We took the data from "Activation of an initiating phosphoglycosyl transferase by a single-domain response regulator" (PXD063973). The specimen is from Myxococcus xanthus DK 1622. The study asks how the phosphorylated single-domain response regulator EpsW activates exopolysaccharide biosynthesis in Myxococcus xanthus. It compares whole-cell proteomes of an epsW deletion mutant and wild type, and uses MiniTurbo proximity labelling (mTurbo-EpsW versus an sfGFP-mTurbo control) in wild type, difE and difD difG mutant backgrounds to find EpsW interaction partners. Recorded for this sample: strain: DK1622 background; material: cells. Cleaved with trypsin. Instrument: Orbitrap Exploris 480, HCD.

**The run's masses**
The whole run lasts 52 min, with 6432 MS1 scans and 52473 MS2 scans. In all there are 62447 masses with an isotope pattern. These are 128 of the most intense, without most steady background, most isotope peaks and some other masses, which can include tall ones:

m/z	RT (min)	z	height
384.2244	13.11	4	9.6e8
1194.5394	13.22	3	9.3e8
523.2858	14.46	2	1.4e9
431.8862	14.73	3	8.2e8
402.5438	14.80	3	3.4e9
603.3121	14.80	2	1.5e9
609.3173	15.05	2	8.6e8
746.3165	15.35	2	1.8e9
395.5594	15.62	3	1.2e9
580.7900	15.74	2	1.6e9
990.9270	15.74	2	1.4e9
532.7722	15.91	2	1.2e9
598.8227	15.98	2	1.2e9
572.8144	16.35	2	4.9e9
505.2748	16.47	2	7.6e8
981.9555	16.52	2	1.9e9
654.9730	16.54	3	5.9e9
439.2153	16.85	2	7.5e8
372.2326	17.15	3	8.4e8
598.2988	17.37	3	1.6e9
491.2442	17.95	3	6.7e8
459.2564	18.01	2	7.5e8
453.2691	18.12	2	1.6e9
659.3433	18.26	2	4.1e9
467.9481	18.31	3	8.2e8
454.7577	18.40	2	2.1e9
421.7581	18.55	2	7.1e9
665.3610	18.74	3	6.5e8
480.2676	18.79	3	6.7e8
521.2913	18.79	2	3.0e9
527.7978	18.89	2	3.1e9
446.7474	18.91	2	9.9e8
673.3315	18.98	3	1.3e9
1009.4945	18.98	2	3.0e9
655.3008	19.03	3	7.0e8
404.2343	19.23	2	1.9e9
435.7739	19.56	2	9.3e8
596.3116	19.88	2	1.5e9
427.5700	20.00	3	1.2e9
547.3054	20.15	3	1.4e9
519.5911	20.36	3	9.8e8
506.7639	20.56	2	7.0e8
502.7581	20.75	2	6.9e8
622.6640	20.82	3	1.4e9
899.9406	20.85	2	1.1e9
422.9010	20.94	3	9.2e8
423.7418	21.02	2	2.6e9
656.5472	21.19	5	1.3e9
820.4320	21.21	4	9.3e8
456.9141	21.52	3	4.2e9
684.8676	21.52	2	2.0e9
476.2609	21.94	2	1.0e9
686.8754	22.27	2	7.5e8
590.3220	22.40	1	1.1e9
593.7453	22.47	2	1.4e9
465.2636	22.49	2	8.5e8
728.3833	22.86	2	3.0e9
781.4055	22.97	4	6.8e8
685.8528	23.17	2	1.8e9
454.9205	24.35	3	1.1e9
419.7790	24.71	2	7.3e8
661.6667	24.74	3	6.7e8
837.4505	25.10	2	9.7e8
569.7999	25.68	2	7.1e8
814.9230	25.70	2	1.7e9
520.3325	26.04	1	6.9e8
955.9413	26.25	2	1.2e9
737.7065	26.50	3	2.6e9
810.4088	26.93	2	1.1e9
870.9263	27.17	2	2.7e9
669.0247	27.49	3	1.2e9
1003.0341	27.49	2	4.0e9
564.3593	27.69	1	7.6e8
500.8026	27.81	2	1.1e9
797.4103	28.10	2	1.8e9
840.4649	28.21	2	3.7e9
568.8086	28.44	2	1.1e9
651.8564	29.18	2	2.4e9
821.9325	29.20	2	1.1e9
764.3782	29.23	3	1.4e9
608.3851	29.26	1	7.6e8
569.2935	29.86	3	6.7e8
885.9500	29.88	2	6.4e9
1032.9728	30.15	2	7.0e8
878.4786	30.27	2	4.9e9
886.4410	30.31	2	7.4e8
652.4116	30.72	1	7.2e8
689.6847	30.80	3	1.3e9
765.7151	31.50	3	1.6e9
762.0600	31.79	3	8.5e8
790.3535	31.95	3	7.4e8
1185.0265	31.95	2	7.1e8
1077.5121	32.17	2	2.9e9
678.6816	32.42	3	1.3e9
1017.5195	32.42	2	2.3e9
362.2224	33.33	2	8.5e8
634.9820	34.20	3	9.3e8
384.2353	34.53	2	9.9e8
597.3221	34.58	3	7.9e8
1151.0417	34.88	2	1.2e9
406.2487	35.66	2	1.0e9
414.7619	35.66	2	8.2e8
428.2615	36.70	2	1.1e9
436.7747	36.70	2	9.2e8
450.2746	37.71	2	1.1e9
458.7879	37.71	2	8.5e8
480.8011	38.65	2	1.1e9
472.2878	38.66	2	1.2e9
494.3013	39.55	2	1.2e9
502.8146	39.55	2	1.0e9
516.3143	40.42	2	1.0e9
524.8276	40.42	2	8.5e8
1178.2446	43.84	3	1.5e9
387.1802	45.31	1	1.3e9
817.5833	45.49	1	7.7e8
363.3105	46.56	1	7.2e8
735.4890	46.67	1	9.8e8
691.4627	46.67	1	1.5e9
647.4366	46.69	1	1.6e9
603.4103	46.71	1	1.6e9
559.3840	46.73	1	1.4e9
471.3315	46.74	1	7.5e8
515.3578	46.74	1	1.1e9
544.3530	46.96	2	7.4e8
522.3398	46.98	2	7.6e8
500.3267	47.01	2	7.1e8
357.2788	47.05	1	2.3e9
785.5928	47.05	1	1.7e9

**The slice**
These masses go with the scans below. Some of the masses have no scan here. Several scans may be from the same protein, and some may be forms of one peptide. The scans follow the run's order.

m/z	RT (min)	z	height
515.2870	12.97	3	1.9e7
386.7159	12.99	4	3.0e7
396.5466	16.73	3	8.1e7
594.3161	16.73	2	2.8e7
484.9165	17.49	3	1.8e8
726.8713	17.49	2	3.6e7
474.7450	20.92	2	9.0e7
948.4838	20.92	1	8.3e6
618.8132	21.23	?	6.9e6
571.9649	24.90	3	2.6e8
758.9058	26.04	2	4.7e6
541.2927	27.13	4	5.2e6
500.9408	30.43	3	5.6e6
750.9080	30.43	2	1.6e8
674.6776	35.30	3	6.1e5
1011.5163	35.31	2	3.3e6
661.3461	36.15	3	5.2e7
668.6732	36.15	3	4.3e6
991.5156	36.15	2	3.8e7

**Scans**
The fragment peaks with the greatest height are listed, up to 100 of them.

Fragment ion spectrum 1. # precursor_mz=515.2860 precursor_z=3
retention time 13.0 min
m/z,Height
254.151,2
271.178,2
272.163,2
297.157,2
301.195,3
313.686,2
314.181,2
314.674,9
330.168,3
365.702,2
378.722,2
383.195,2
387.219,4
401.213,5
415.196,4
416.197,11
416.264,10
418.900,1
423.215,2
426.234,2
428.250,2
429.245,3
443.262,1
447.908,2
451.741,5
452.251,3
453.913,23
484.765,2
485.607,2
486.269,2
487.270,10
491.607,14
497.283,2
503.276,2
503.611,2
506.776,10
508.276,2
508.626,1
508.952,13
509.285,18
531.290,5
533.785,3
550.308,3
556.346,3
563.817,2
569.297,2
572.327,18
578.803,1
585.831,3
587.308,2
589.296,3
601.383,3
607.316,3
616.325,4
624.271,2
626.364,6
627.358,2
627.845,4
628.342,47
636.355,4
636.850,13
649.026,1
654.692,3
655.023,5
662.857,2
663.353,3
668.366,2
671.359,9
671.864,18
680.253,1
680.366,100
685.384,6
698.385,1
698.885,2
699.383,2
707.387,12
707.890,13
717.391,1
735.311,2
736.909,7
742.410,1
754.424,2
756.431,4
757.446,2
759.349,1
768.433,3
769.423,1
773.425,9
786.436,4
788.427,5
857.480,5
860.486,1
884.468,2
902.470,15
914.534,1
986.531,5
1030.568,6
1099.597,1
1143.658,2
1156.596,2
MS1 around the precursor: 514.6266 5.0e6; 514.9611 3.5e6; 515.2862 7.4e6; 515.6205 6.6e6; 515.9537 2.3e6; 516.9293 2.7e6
Match: ALSEIKEGDRLQGK
Confidence: confident
Protein: Ribosomal protein S1 family protein (MXAN_3559, Q1D6H1)
Assigned peaks: 254.151 b_3-18, 272.163 b_3, 301.195 y_5^2, 314.181 y_3-18, 330.168 int(LSE), 383.195 b_4-18, 387.219 y_7^2, 428.250 y_4-17, 451.741 y_8^2, 453.913 y_12^3, 491.607 y_13^3, 506.776 y_9-18^2, 509.285 precursor-18^3, 563.817 y_10-17^2, 572.327 y_10^2, 601.383 y_5, 627.845 y_11-18^2, 628.342 y_11-17^2, 636.850 y_11^2, 671.359 y_12-18^2, 671.864 y_12-17^2, 680.366 y_12^2, 698.385 y_6-18, 699.383 b_13^2, 736.909 y_13^2, 773.425 y_7, 884.468 y_8-18, 902.470 y_8, 1030.568 y_9, 1143.658 y_10
Likely co-fragmented peptide: KAATALETKPDGLAR (3+, m/z 514.63): 271.178 b_3, 416.264 y_4, 443.262 b_5, 531.290 y_5, 556.346 b_6, 786.436 b_8, 914.534 b_9, 986.531 y_9

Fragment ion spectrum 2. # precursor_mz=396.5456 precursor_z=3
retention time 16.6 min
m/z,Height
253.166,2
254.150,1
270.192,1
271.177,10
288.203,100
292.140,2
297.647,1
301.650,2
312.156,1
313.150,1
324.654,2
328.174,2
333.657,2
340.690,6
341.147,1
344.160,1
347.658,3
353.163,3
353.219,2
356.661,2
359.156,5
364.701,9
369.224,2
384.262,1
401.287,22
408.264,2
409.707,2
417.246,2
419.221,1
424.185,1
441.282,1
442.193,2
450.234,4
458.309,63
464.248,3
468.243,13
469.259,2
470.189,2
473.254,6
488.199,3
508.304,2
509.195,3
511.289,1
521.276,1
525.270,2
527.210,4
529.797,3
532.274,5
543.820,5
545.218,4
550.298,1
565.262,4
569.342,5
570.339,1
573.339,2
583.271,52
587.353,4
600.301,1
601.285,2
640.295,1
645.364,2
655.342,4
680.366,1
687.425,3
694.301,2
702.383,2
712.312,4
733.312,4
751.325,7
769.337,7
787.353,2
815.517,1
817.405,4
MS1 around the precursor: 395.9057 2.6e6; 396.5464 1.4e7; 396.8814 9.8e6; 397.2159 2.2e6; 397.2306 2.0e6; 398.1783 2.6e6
Match: ELKDDEGILR
Confidence: confident
Protein: Ribosomal protein S1 family protein (MXAN_3559, Q1D6H1)
Assigned peaks: 270.192 y_2-18, 271.177 y_2-17, 288.203 y_2, 292.140 b_5-18^2, 353.219 b_3-18, 356.661 b_6-18^2, 359.156 int(KDD), 384.262 y_3-17, 401.287 y_3, 441.282 y_4-17, 458.309 y_4, 464.248 y_8-18^2, 468.243 b_4-18, 473.254 y_8^2, 488.199 int(KDDE), 529.797 y_9^2, 569.342 y_5-18, 583.271 b_5-18, 587.353 y_5, 601.285 b_5, 702.383 y_6, 712.312 b_6-18, 769.337 b_7-18, 787.353 b_7, 817.405 y_7

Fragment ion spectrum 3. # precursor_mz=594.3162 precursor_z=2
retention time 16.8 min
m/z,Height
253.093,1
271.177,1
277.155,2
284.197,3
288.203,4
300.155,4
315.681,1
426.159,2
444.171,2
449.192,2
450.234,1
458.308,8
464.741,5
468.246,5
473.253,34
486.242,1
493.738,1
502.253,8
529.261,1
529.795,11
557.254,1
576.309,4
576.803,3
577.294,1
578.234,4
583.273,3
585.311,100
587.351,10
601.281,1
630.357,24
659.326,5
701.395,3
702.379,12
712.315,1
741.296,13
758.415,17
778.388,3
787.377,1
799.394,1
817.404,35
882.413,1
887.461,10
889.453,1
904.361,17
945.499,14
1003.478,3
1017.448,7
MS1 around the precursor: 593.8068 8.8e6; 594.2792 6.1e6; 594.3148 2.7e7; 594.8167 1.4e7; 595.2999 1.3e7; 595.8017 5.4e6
The same neutral mass as scan 2, in a different charge state and at about the same time. Shared peaks include scan 2's b_5, y_2, y_4, y_5, y_6, y_7, y_8^2 and y_9^2.
Match: ELKDDEGILR
Confidence: confident
Protein: Ribosomal protein S1 family protein (MXAN_3559, Q1D6H1)
Assigned peaks: 271.177 y_2-17, 288.203 y_2, 300.155 int(EGI), 458.308 y_4, 464.741 y_8-17^2, 468.246 b_4-18, 473.253 y_8^2, 529.795 y_9^2, 583.273 b_5-18, 585.311 precursor-18^2, 587.351 y_5, 601.281 b_5, 702.379 y_6, 712.315 b_6-18, 799.394 y_7-18, 817.404 y_7, 882.413 b_8-18, 945.499 y_8
Likely co-fragmented peptide: AVIYYENC[Carbamidomethyl]R (2+, m/z 594.28): 284.197 b_3, 449.192 y_3, 578.234 y_4, 741.296 y_5, 904.361 y_6, 1017.448 y_7

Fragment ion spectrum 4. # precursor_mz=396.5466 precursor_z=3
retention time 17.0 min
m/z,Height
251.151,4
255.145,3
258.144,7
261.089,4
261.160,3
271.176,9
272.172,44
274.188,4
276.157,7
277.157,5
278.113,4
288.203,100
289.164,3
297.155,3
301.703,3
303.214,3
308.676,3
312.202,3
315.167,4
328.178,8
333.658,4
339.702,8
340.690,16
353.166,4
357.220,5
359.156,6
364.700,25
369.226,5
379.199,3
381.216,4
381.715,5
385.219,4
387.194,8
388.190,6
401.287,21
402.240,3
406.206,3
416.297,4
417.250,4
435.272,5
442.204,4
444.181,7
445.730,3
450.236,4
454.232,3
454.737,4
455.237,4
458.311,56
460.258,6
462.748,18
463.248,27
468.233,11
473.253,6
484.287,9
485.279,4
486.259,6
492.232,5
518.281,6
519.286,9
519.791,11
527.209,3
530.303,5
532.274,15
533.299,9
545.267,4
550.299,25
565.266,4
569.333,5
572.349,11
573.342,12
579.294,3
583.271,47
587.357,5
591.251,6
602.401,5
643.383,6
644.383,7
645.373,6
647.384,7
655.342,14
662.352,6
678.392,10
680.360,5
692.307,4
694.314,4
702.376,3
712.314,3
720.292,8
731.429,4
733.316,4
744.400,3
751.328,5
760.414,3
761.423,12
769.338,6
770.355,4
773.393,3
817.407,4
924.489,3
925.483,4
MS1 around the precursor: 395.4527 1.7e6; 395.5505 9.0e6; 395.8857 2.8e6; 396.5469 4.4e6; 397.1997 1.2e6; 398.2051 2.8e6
The same neutral mass as scan 3, at another charge and at about the same time. Shared peaks include scan 3's y_2, y_4, y_5, y_6, y_7 and y_8^2.
Match: ELKDDEGILR
Confidence: confident
Protein: Ribosomal protein S1 family protein (MXAN_3559, Q1D6H1)
Assigned peaks: 271.176 y_2-17, 288.203 y_2, 359.156 int(KDD), 401.287 y_3, 442.204 b_8-17^2, 458.311 y_4, 473.253 y_8^2, 486.259 b_4, 569.333 y_5-18, 583.271 b_5-18, 587.357 y_5, 702.376 y_6, 712.314 b_6-18, 769.338 b_7-18, 817.407 y_7

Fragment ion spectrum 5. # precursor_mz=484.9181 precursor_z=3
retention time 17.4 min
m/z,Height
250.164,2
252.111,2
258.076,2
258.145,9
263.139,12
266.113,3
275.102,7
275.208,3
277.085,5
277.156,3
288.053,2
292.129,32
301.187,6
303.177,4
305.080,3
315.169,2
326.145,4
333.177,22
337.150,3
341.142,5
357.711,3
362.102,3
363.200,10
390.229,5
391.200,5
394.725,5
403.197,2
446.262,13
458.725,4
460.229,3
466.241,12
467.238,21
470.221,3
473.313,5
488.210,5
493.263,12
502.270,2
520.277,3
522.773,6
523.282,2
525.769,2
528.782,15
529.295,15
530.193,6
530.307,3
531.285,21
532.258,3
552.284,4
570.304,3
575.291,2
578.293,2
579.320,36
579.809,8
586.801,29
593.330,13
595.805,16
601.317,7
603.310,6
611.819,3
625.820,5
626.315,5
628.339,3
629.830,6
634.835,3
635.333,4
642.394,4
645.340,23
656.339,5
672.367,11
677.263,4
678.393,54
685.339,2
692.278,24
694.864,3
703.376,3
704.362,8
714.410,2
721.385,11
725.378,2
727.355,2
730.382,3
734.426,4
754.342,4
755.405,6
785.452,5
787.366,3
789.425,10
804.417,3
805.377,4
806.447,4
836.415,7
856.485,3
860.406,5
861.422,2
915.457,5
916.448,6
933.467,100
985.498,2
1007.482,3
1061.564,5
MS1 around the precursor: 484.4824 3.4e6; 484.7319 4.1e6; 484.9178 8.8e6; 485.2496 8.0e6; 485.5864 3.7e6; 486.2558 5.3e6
Match: YVEKPDQFIGEK
Confidence: confident
Protein: Ribosomal protein S1 family protein (MXAN_3559, Q1D6H1)
Assigned peaks: 258.145 y_2-18, 263.139 b_2, 315.169 y_3-18, 333.177 y_3, 446.262 y_4, 458.725 y_8-17^2, 467.238 y_8^2, 470.221 int(EKPD), 502.270 b_4-18, 520.277 b_4, 522.773 y_9-17^2, 531.285 y_9^2, 586.801 y_10-18^2, 593.330 y_5, 595.805 y_10^2, 645.340 y_11^2, 703.376 y_6-18, 704.362 y_6-17, 721.385 y_6, 836.415 y_7, 915.457 y_8-18, 916.448 y_8-17, 933.467 y_8, 1007.482 b_8, 1061.564 y_9

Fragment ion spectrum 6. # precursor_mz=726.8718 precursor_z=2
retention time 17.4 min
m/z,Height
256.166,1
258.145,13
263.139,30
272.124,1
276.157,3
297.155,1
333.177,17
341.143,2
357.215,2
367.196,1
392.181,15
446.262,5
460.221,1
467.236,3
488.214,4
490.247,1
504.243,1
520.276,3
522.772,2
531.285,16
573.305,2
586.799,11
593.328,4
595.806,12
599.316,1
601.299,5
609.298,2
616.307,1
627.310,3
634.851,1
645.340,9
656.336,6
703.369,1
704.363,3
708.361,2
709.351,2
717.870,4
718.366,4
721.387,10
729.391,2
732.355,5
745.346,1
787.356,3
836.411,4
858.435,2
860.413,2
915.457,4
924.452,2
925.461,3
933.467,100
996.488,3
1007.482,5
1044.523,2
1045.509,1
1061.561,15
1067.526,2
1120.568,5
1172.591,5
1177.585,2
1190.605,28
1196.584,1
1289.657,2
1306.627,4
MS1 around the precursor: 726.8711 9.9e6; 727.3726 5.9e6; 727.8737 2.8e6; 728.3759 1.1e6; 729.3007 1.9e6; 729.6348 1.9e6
Same neutral mass as scan 5, at another charge and at about the same time. Shared peaks include scan 5's y_6, y_7, y_8, y_8^2, y_9, y_9^2, y_10^2 and y_11^2.
Match: YVEKPDQFIGEK
Confidence: confident
Protein: Ribosomal protein S1 family protein (MXAN_3559, Q1D6H1)
Assigned peaks: 258.145 y_2-18, 263.139 b_2, 276.157 y_2, 333.177 y_3, 341.143 int(PDQ), 357.215 int(VEK), 392.181 b_3, 446.262 y_4, 467.236 y_8^2, 488.214 int(PDQF), 504.243 b_8^2, 520.276 b_4, 522.772 y_9-17^2, 531.285 y_9^2, 586.799 y_10-18^2, 593.328 y_5, 595.806 y_10^2, 599.316 b_5-18, 601.299 int(PDQFI), 645.340 y_11^2, 704.363 y_6-17, 717.870 precursor-18^2, 718.366 precursor-18^2 13C, 721.387 y_6, 732.355 b_6, 836.411 y_7, 860.413 b_7, 915.457 y_8-18, 933.467 y_8, 1007.482 b_8, 1061.561 y_9, 1120.568 b_9, 1172.591 y_10-18, 1177.585 b_10, 1190.605 y_10, 1306.627 b_11

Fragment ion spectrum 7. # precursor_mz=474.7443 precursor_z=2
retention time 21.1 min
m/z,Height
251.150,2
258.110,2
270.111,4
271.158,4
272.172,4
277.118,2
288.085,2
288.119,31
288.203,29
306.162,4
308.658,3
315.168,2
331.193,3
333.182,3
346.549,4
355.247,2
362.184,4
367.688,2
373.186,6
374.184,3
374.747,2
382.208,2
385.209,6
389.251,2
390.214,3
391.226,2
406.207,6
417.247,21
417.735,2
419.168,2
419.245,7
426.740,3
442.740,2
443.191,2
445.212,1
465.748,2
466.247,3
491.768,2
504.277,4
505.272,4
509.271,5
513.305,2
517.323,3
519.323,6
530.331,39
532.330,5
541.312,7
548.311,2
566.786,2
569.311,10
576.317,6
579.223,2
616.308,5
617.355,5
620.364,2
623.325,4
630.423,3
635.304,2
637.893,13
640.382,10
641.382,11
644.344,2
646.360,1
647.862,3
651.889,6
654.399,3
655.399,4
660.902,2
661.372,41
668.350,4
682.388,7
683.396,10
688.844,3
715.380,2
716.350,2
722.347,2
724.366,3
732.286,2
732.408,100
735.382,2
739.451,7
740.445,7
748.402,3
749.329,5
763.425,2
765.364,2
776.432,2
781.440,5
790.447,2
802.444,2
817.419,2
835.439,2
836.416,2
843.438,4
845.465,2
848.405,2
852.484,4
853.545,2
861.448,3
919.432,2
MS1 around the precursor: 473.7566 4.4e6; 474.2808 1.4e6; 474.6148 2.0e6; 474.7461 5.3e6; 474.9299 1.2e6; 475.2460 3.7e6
Match: SEAMIELR
Confidence: confident
Protein: Ribosomal protein S1 family protein (MXAN_3559, Q1D6H1)
Assigned peaks: 270.111 b_3-18, 288.119 b_3, 288.203 y_2, 331.193 y_5^2, 417.247 y_3, 445.212 int(EAMI), 513.305 y_4-17, 530.331 y_4, 644.344 y_5-17, 661.372 y_5, 715.380 y_6-17, 732.408 y_6, 843.438 y_7-18, 861.448 y_7
Likely co-fragmented peptide: TDRPVLVVRPPAT (3+, m/z 474.28): 373.186 b_3, 385.209 y_4, 541.312 y_5, 640.382 y_6, 682.388 b_6, 739.451 y_7

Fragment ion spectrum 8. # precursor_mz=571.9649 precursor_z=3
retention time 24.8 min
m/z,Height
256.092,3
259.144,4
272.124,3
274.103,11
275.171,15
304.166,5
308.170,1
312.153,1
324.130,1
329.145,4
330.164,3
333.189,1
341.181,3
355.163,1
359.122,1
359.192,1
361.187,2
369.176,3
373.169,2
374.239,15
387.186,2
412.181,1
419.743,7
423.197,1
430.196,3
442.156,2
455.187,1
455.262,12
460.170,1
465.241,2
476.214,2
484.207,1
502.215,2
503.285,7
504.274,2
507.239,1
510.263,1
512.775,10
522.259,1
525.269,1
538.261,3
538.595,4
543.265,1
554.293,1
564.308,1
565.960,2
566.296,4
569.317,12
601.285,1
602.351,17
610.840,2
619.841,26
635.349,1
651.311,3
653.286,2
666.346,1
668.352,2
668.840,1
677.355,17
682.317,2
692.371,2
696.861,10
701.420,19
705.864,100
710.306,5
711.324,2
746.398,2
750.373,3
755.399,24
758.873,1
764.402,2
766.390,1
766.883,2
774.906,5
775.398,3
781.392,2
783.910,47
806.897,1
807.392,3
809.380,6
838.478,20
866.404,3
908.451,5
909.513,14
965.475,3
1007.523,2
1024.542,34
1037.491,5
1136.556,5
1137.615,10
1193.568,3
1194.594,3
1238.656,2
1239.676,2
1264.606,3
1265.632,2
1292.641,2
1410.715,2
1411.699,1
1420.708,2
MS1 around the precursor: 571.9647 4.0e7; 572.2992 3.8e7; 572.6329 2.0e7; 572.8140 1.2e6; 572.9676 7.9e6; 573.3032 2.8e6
Match: FGVGDTIDAHVVEVGAK
Confidence: confident
Protein: Ribosomal protein S1 family protein (MXAN_3559, Q1D6H1)
Assigned peaks: 256.092 int(GDT-18), 272.124 int(VGD), 274.103 int(GDT), 275.171 y_3, 304.166 b_3, 308.170 int(AHV), 312.153 int(DTI-18), 324.130 int(DAH), 329.145 int(GVGD), 330.164 int(DTI), 361.187 b_4, 373.169 int(VGDT), 374.239 y_4, 387.186 int(GDTI), 419.743 y_8^2, 423.197 int(DAHV), 455.262 y_9^2, 476.214 b_5, 503.285 y_5, 507.239 b_10^2, 512.775 y_10^2, 565.960 precursor-18^3, 566.296 precursor-18^3 13C, 569.317 y_11^2, 602.351 y_6, 610.840 y_12-18^2, 619.841 y_12^2, 668.352 y_13-18^2, 668.840 y_13-17^2, 677.355 y_13^2, 696.861 y_14-18^2, 701.420 y_7, 705.864 y_14^2, 746.398 y_15-18^2, 755.399 y_15^2, 774.906 y_16-18^2, 783.910 y_16^2, 838.478 y_8, 909.513 y_9, 1007.523 y_10-17, 1024.542 y_10, 1410.715 y_14

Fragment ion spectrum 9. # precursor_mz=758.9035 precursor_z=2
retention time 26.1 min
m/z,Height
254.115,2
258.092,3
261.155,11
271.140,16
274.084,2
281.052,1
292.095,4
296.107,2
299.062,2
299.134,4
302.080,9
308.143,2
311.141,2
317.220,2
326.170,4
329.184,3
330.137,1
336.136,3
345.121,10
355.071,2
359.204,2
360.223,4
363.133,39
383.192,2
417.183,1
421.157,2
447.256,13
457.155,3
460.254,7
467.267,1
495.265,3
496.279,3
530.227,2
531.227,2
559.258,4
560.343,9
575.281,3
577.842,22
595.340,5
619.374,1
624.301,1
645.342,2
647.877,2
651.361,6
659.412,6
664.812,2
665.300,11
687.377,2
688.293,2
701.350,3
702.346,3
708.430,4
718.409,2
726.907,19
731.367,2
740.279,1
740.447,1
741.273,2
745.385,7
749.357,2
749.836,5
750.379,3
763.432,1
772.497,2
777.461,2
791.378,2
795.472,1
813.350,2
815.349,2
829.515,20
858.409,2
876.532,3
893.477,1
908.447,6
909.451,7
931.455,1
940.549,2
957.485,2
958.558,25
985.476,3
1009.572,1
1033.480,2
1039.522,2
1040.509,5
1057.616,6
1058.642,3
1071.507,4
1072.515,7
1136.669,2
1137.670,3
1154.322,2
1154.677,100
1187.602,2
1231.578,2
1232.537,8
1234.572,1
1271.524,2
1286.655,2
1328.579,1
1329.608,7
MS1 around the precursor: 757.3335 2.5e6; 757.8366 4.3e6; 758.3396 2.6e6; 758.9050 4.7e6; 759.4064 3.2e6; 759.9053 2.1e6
Match: ASGM[Oxidation]PVEGLVLSVNK
Confidence: confident
Protein: Ribosomal protein S1 family protein (MXAN_3559, Q1D6H1)
Assigned peaks: 261.155 y_2, 274.084 int(SGM[Oxidation]-18), 292.095 int(SGM[Oxidation]), 299.134 b_4-64, 326.170 int(PVE), 345.121 b_4-18, 360.223 y_3, 363.133 b_4, 383.192 int(PVEG), 447.256 y_4, 496.279 int(PVEGL), 559.258 b_6, 560.343 y_5, 577.842 y_11^2, 624.301 b_7-64, 651.361 y_12^2, 659.412 y_6, 688.293 b_7, 726.907 precursor-64^2, 750.379 precursor-17^2, 772.497 y_7, 829.515 y_8, 858.409 b_9, 893.477 b_10-64, 940.549 y_9-18, 957.485 b_10, 958.558 y_9, 1057.616 y_10, 1136.669 y_11-18, 1137.670 y_11-17, 1154.677 y_11

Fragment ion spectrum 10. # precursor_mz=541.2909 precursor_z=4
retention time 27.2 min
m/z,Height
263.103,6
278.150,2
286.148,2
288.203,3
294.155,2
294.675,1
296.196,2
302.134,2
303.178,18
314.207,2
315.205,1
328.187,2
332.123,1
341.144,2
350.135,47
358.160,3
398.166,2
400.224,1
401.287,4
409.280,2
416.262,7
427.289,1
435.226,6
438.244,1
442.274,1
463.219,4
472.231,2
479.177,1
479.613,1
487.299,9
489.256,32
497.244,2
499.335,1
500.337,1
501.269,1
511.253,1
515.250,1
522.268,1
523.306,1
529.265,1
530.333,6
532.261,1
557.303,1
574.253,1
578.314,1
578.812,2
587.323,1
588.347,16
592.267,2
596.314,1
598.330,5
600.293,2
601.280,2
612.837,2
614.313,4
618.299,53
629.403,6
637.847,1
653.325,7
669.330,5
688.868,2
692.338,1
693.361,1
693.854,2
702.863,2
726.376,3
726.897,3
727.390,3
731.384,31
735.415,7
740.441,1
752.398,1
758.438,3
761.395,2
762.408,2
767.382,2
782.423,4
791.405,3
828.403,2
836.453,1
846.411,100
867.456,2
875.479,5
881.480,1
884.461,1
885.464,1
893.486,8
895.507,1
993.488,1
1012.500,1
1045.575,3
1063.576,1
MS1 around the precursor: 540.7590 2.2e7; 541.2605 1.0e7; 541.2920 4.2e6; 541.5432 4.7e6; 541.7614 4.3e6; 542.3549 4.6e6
Match: VGHPSDVVKVGDDVEVEILR
Confidence: fairly confident
Protein: Ribosomal protein S1 family protein (MXAN_3559, Q1D6H1)
Assigned peaks: 288.203 y_2, 294.155 b_3, 315.205 y_5^2, 401.287 y_3, 501.269 b_10-17^2, 530.333 y_4, 629.403 y_5, 653.325 b_13^2, 692.338 b_7, 693.854 b_14-18^2, 702.863 b_14^2, 726.897 y_13-18^2, 727.390 y_13-17^2, 740.441 y_6-18, 758.438 y_6, 767.382 b_15^2, 791.405 b_8
Likely co-fragmented peptide: VVETQGLGTFTALQR (3+, m/z 540.63): 303.178 y_2, 328.187 b_3, 416.262 y_3, 487.299 y_4, 588.347 y_5, 614.313 b_6, 735.415 y_6, 885.464 b_9, 893.486 y_8

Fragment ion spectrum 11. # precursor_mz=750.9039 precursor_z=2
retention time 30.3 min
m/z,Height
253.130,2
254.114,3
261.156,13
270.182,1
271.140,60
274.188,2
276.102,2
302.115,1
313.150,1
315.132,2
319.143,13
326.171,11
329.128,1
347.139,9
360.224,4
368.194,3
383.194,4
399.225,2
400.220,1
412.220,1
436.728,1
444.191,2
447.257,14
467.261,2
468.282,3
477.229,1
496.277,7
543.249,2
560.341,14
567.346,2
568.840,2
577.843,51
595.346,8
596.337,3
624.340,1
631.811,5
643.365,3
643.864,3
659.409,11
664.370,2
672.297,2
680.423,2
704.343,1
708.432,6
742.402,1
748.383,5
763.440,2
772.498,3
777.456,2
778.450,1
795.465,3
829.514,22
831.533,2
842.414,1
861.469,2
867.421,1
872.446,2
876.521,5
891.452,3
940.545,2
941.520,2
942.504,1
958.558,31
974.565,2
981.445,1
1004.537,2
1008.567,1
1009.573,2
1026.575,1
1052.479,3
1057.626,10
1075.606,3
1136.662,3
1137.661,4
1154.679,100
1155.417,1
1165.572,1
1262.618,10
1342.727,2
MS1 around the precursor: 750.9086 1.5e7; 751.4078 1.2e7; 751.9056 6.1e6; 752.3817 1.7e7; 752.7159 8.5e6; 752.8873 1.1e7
Relative to scan 9, this peptide measures about 16.00 Da lighter. Shared peaks include that scan's y_5, y_6, y_7, y_8, y_9, y_10, y_11 and y_11^2. Shifted by that mass, divided by the ion's charge: that scan's b_4 to 347.139, b_7 to 672.297, b_9 to 842.414, y_12^2 to 643.365.
Match: ASGMPVEGLVLSVNK
Confidence: fairly confident
Protein: Ribosomal protein S1 family protein (MXAN_3559, Q1D6H1)
Assigned peaks: 261.156 y_2, 270.182 int(GLV), 276.102 int(SGM), 319.143 a_4, 326.171 int(PVE), 329.128 b_4-18, 347.139 b_4, 360.224 y_3, 383.194 int(PVEG), 399.225 int(VEGL), 444.191 b_5, 447.257 y_4, 496.277 int(PVEGL), 560.341 y_5, 568.840 y_11-18^2, 577.843 y_11^2, 595.346 int(PVEGLV), 643.365 y_12^2, 643.864 y_12^2 13C, 659.409 y_6, 672.297 b_7, 742.402 precursor-17^2, 772.498 y_7, 829.514 y_8, 842.414 b_9, 940.545 y_9-18, 958.558 y_9, 1057.626 y_10, 1136.662 y_11-18, 1137.661 y_11-17, 1154.679 y_11

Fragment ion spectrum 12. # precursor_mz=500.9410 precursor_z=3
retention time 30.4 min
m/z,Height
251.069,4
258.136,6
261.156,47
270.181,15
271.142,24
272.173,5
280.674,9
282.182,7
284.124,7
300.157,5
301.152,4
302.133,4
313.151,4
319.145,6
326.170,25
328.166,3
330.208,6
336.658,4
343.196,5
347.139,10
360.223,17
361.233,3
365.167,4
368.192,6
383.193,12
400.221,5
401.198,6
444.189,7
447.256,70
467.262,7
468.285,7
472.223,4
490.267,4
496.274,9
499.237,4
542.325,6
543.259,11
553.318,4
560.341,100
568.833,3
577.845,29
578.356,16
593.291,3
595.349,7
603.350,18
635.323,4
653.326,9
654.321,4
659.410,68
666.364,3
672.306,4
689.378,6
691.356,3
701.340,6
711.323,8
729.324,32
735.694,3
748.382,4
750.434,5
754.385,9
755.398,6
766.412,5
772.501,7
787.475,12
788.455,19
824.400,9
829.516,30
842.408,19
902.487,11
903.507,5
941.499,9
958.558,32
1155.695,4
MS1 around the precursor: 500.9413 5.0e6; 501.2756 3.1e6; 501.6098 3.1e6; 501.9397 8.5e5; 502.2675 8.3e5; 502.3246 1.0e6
The same neutral mass as scan 11, in a different charge state and at about the same time. The peaks in common include scan 11's y_3, y_4, y_5, y_6, y_7, y_8, y_9 and y_11^2.
Match: ASGMPVEGLVLSVNK
Confidence: confident
Protein: Ribosomal protein S1 family protein (MXAN_3559, Q1D6H1)
Assigned peaks: 261.156 y_2, 270.181 int(GLV), 280.674 y_5^2, 300.157 int(EGL), 301.152 int(SVN), 319.145 a_4, 326.170 int(PVE), 330.208 y_6^2, 343.196 y_3-17, 347.139 b_4, 360.223 y_3, 383.193 int(PVEG), 444.189 b_5, 447.256 y_4, 496.274 int(PVEGL), 542.325 y_5-18, 543.259 b_6, 560.341 y_5, 568.833 y_11-18^2, 577.845 y_11^2, 595.349 int(PVEGLV), 659.410 y_6, 672.306 b_7, 729.324 b_8, 772.501 y_7, 824.400 b_9-18, 829.516 y_8, 842.408 b_9, 958.558 y_9

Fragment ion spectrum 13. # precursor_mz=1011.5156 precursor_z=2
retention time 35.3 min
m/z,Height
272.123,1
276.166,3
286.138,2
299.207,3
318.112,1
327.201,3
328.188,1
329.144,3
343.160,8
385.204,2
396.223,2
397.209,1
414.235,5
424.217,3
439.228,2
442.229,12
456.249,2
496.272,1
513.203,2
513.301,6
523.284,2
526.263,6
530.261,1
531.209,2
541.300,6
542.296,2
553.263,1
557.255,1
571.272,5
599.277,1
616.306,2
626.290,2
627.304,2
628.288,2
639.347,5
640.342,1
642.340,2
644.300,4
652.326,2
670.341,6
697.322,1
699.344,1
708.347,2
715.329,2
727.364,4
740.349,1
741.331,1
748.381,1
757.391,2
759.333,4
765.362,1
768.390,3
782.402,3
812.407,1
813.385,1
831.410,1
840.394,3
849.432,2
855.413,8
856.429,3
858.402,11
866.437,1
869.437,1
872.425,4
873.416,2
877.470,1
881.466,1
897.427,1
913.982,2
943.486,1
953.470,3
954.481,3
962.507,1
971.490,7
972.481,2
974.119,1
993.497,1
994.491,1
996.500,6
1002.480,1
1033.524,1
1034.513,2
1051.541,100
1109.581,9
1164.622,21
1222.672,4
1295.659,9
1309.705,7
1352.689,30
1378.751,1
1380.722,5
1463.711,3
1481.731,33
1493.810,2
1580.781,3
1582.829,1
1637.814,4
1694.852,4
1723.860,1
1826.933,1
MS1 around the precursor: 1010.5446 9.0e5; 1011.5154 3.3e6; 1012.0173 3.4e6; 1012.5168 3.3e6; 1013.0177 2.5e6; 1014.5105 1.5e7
Match: VDLGGVEGMIPVSELSYTR
Confidence: confident
Protein: Ribosomal protein S1 family protein (MXAN_3559, Q1D6H1)
Assigned peaks: 276.166 y_2, 286.138 int(DLG), 318.112 int(EGM), 327.201 int(LGGV), 328.188 b_3, 343.160 int(DLGG), 385.204 b_4, 414.235 a_5, 424.217 b_5-18, 439.228 y_3, 442.229 b_5, 513.301 a_6, 523.284 b_6-18, 526.263 y_4, 541.300 b_6, 639.347 y_5, 652.326 b_7-18, 670.341 b_7, 727.364 b_8, 768.390 y_6, 782.402 y_14-17^2, 840.394 b_9-18, 855.413 y_7, 858.402 b_9, 943.486 a_10, 953.470 b_10-18, 954.481 y_8, 971.490 b_10, 1033.524 y_9-18, 1034.513 y_9-17, 1051.541 y_9, 1164.622 y_10, 1295.659 y_11, 1352.689 y_12, 1463.711 y_13-18, 1481.731 y_13, 1580.781 y_14, 1637.814 y_15, 1694.852 y_16

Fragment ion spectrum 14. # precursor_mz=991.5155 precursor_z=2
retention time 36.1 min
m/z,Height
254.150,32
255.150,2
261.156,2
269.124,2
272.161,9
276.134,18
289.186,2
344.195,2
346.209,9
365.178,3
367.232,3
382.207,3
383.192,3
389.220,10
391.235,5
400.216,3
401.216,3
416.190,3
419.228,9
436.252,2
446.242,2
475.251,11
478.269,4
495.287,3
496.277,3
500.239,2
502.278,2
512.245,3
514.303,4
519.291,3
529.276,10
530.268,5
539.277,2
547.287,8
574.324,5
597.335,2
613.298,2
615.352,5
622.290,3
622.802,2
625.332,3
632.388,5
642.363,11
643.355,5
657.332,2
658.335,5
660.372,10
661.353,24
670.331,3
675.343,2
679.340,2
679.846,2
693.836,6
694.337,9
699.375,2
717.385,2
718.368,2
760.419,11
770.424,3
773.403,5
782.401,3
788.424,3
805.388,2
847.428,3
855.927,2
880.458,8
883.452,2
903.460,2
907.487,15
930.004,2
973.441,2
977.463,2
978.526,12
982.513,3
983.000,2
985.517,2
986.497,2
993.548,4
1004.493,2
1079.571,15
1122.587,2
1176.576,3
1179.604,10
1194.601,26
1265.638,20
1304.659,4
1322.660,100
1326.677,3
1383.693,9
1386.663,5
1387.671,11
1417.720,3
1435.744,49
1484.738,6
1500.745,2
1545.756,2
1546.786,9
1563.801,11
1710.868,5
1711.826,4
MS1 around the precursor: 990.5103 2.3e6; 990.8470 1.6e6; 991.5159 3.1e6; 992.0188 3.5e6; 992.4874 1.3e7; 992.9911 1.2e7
Match: GTIFQLGADTAFVSVEGAAK
Confidence: confident
Protein: Ribosomal protein S1 family protein (MXAN_3559, Q1D6H1)
Assigned peaks: 254.150 b_3-18, 272.161 b_3, 276.134 int(FQ), 289.186 y_3, 346.209 y_4, 389.220 int(IFQ), 391.235 a_4, 401.216 b_4-18, 419.228 b_4, 446.242 int(FQLG), 475.251 y_5, 519.291 a_5, 529.276 b_5-18, 547.287 b_5, 574.324 y_6, 642.363 b_6-18, 660.372 b_6, 661.353 y_7, 699.375 b_7-18, 717.385 b_7, 718.368 y_15^2, 760.419 y_8, 770.424 b_8-18, 773.403 y_16-18^2, 782.401 y_16^2, 788.424 b_8, 847.428 y_17-17^2, 903.460 b_9, 907.487 y_9, 978.526 y_10, 982.513 precursor-18^2, 983.000 precursor-17^2, 986.497 b_10-18, 1004.493 b_10, 1079.571 y_11, 1176.576 y_12-18, 1194.601 y_12, 1265.638 y_13, 1304.659 b_13-17, 1322.660 y_14, 1417.720 y_15-18, 1435.744 y_15, 1546.786 y_16-17, 1563.801 y_16, 1710.868 y_17

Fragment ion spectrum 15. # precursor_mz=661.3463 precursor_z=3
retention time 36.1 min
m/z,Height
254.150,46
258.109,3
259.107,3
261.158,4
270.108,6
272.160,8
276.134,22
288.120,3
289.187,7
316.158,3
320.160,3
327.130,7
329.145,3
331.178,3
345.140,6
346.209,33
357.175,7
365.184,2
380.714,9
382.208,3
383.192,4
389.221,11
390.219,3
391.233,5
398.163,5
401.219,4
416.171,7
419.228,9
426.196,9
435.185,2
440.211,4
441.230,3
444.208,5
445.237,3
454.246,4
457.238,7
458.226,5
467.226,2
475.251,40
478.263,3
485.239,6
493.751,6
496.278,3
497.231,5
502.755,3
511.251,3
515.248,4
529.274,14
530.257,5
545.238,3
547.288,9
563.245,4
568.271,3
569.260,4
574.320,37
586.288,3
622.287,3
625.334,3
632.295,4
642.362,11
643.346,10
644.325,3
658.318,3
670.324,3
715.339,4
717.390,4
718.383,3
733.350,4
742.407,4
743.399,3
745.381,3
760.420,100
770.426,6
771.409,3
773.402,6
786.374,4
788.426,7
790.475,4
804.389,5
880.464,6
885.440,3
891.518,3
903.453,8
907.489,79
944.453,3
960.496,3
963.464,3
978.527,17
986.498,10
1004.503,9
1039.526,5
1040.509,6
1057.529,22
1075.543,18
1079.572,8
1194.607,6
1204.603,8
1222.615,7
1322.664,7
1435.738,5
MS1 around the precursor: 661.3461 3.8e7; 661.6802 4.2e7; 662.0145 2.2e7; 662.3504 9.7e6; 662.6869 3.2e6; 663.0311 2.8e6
The same neutral mass as scan 14, in a different charge state and at about the same time. The peaks in common include scan 14's y_8, y_9, y_10, y_11, y_12, y_14, y_15 and y_15^2.
Match: GTIFQLGADTAFVSVEGAAK
Confidence: confident
Protein: Ribosomal protein S1 family protein (MXAN_3559, Q1D6H1)
Assigned peaks: 254.150 b_3-18, 258.109 int(EGA), 261.158 int(IF), 270.108 int(ADT-18), 272.160 b_3, 276.134 int(FQ), 288.120 int(ADT), 289.187 y_3, 320.160 int(TAF), 329.145 int(EGAA), 331.178 y_7^2, 345.140 int(GADT), 346.209 y_4, 357.175 int(LGAD), 380.714 y_8^2, 389.221 int(IFQ), 391.233 a_4, 401.219 b_4-18, 419.228 b_4, 435.185 int(DTAF), 454.246 y_9^2, 457.238 y_5-18, 458.226 y_5-17, 475.251 y_5, 529.274 b_5-18, 530.257 b_5-17, 547.288 b_5, 574.320 y_6, 642.362 b_6-18, 643.346 b_6-17, 644.325 y_7-17, 717.390 b_7, 718.383 y_15^2, 742.407 y_8-18, 743.399 y_8-17, 760.420 y_8, 770.426 b_8-18, 771.409 b_8-17, 773.402 y_16-18^2, 788.426 b_8, 885.440 b_9-18, 903.453 b_9, 907.489 y_9, 978.527 y_10, 986.498 b_10-18, 1004.503 b_10, 1057.529 b_11-18, 1075.543 b_11, 1079.572 y_11, 1194.607 y_12, 1204.603 b_12-18, 1222.615 b_12, 1322.664 y_14, 1435.738 y_15

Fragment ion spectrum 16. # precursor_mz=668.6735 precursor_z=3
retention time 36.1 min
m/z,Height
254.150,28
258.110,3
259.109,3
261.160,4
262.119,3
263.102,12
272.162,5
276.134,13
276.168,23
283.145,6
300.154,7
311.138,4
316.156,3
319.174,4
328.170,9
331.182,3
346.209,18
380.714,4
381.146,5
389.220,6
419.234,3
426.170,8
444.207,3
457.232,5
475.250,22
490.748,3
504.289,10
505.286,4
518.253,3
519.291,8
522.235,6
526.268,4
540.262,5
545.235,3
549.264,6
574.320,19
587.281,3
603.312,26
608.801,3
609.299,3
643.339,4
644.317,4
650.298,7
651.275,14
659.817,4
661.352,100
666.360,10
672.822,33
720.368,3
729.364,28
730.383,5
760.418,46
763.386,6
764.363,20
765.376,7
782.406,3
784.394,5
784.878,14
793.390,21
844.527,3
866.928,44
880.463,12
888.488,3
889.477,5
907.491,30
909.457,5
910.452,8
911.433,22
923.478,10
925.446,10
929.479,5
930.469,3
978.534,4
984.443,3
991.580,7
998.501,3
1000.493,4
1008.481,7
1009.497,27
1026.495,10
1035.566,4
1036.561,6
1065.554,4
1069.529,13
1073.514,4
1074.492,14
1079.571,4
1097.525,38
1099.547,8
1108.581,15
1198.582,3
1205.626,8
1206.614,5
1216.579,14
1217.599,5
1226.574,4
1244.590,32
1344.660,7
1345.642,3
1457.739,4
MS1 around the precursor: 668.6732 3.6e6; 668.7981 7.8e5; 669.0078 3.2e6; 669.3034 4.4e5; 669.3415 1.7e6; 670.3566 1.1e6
Against scan 15, this peptide measures about 21.98 Da heavier. The peaks in common include that scan's y_5, y_6, y_7^2, y_8, y_8^2, y_9, y_10 and y_11. Shifted by that mass: that scan's b_9 to 925.446, b_10 to 1026.495, b_11 to 1097.525, b_12 to 1244.590, y_12 to 1216.579.
Match: GTIFQLGADTAFVSVEGAAK and a sodium ion in place of a proton (+21.982 Da), position not fixed by the fragments
Confidence: fairly confident
Protein: Ribosomal protein S1 family protein (MXAN_3559, Q1D6H1)
Assigned peaks: 254.150 b_3-18, 258.110 int(EGA), 261.160 int(IF), 272.162 b_3, 276.134 int(FQ), 331.182 y_7^2, 346.209 y_4, 380.714 y_8^2, 389.220 int(IFQ), 419.234 b_4, 457.232 y_5-18, 475.250 y_5, 574.320 y_6, 608.801 y_12^2, 609.299 y_12^2 13C, 643.339 b_6-17, 644.317 y_13^2, 661.352 y_7, 672.822 y_14^2, 720.368 y_15-18^2, 729.364 y_15^2, 760.418 y_8, 784.394 y_16-18^2, 784.878 y_16-17^2, 793.390 y_16^2, 866.928 y_17^2, 889.477 y_9-18, 907.491 y_9, 923.478 y_18^2, 925.446 b_9, 978.534 y_10, 1008.481 b_10-18, 1026.495 b_10, 1069.529 a_11, 1079.571 y_11, 1097.525 b_11, 1198.582 y_12-18, 1216.579 y_12, 1226.574 b_12-18, 1244.590 b_12, 1344.660 y_14, 1457.739 y_15

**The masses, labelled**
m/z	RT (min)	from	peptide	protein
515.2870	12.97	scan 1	ALSEIKEGDRLQGK	Ribosomal protein S1 family protein (Q1D6H1)
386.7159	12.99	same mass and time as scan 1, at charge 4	ALSEIKEGDRLQGK	Ribosomal protein S1 family protein (Q1D6H1)
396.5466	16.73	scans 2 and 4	ELKDDEGILR	Ribosomal protein S1 family protein (Q1D6H1)
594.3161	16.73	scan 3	ELKDDEGILR	Ribosomal protein S1 family protein (Q1D6H1)
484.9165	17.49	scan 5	YVEKPDQFIGEK	Ribosomal protein S1 family protein (Q1D6H1)
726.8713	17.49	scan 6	YVEKPDQFIGEK	Ribosomal protein S1 family protein (Q1D6H1)
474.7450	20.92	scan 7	SEAMIELR	Ribosomal protein S1 family protein (Q1D6H1)
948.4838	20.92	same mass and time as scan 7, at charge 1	SEAMIELR	Ribosomal protein S1 family protein (Q1D6H1)
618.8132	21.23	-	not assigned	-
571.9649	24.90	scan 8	FGVGDTIDAHVVEVGAK	Ribosomal protein S1 family protein (Q1D6H1)
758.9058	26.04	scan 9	ASGM[Oxidation]PVEGLVLSVNK	Ribosomal protein S1 family protein (Q1D6H1)
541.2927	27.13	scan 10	VGHPSDVVKVGDDVEVEILR	Ribosomal protein S1 family protein (Q1D6H1)
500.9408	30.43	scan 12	ASGMPVEGLVLSVNK	Ribosomal protein S1 family protein (Q1D6H1)
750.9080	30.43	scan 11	ASGMPVEGLVLSVNK	Ribosomal protein S1 family protein (Q1D6H1)
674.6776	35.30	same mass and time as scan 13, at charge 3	VDLGGVEGMIPVSELSYTR	Ribosomal protein S1 family protein (Q1D6H1)
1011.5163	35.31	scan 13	VDLGGVEGMIPVSELSYTR	Ribosomal protein S1 family protein (Q1D6H1)
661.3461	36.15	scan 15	GTIFQLGADTAFVSVEGAAK	Ribosomal protein S1 family protein (Q1D6H1)
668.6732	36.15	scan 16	GTIFQLGADTAFVSVEGAAK plus a sodium ion in place of a proton (+21.982 Da), site not determined	Ribosomal protein S1 family protein (Q1D6H1)
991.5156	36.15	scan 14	GTIFQLGADTAFVSVEGAAK	Ribosomal protein S1 family protein (Q1D6H1)

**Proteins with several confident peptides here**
- Scans 1, 2, 3, 4, 5, 6, 7, 8, 9, 10, 11, 12, 13, 14, 15 and 16: 9 peptides of Ribosomal protein S1 family protein (MXAN_3559, Q1D6H1). These scans cover residues 80-134, 157-171, 194-205, 261-299 and 332-345 of its 548 residues.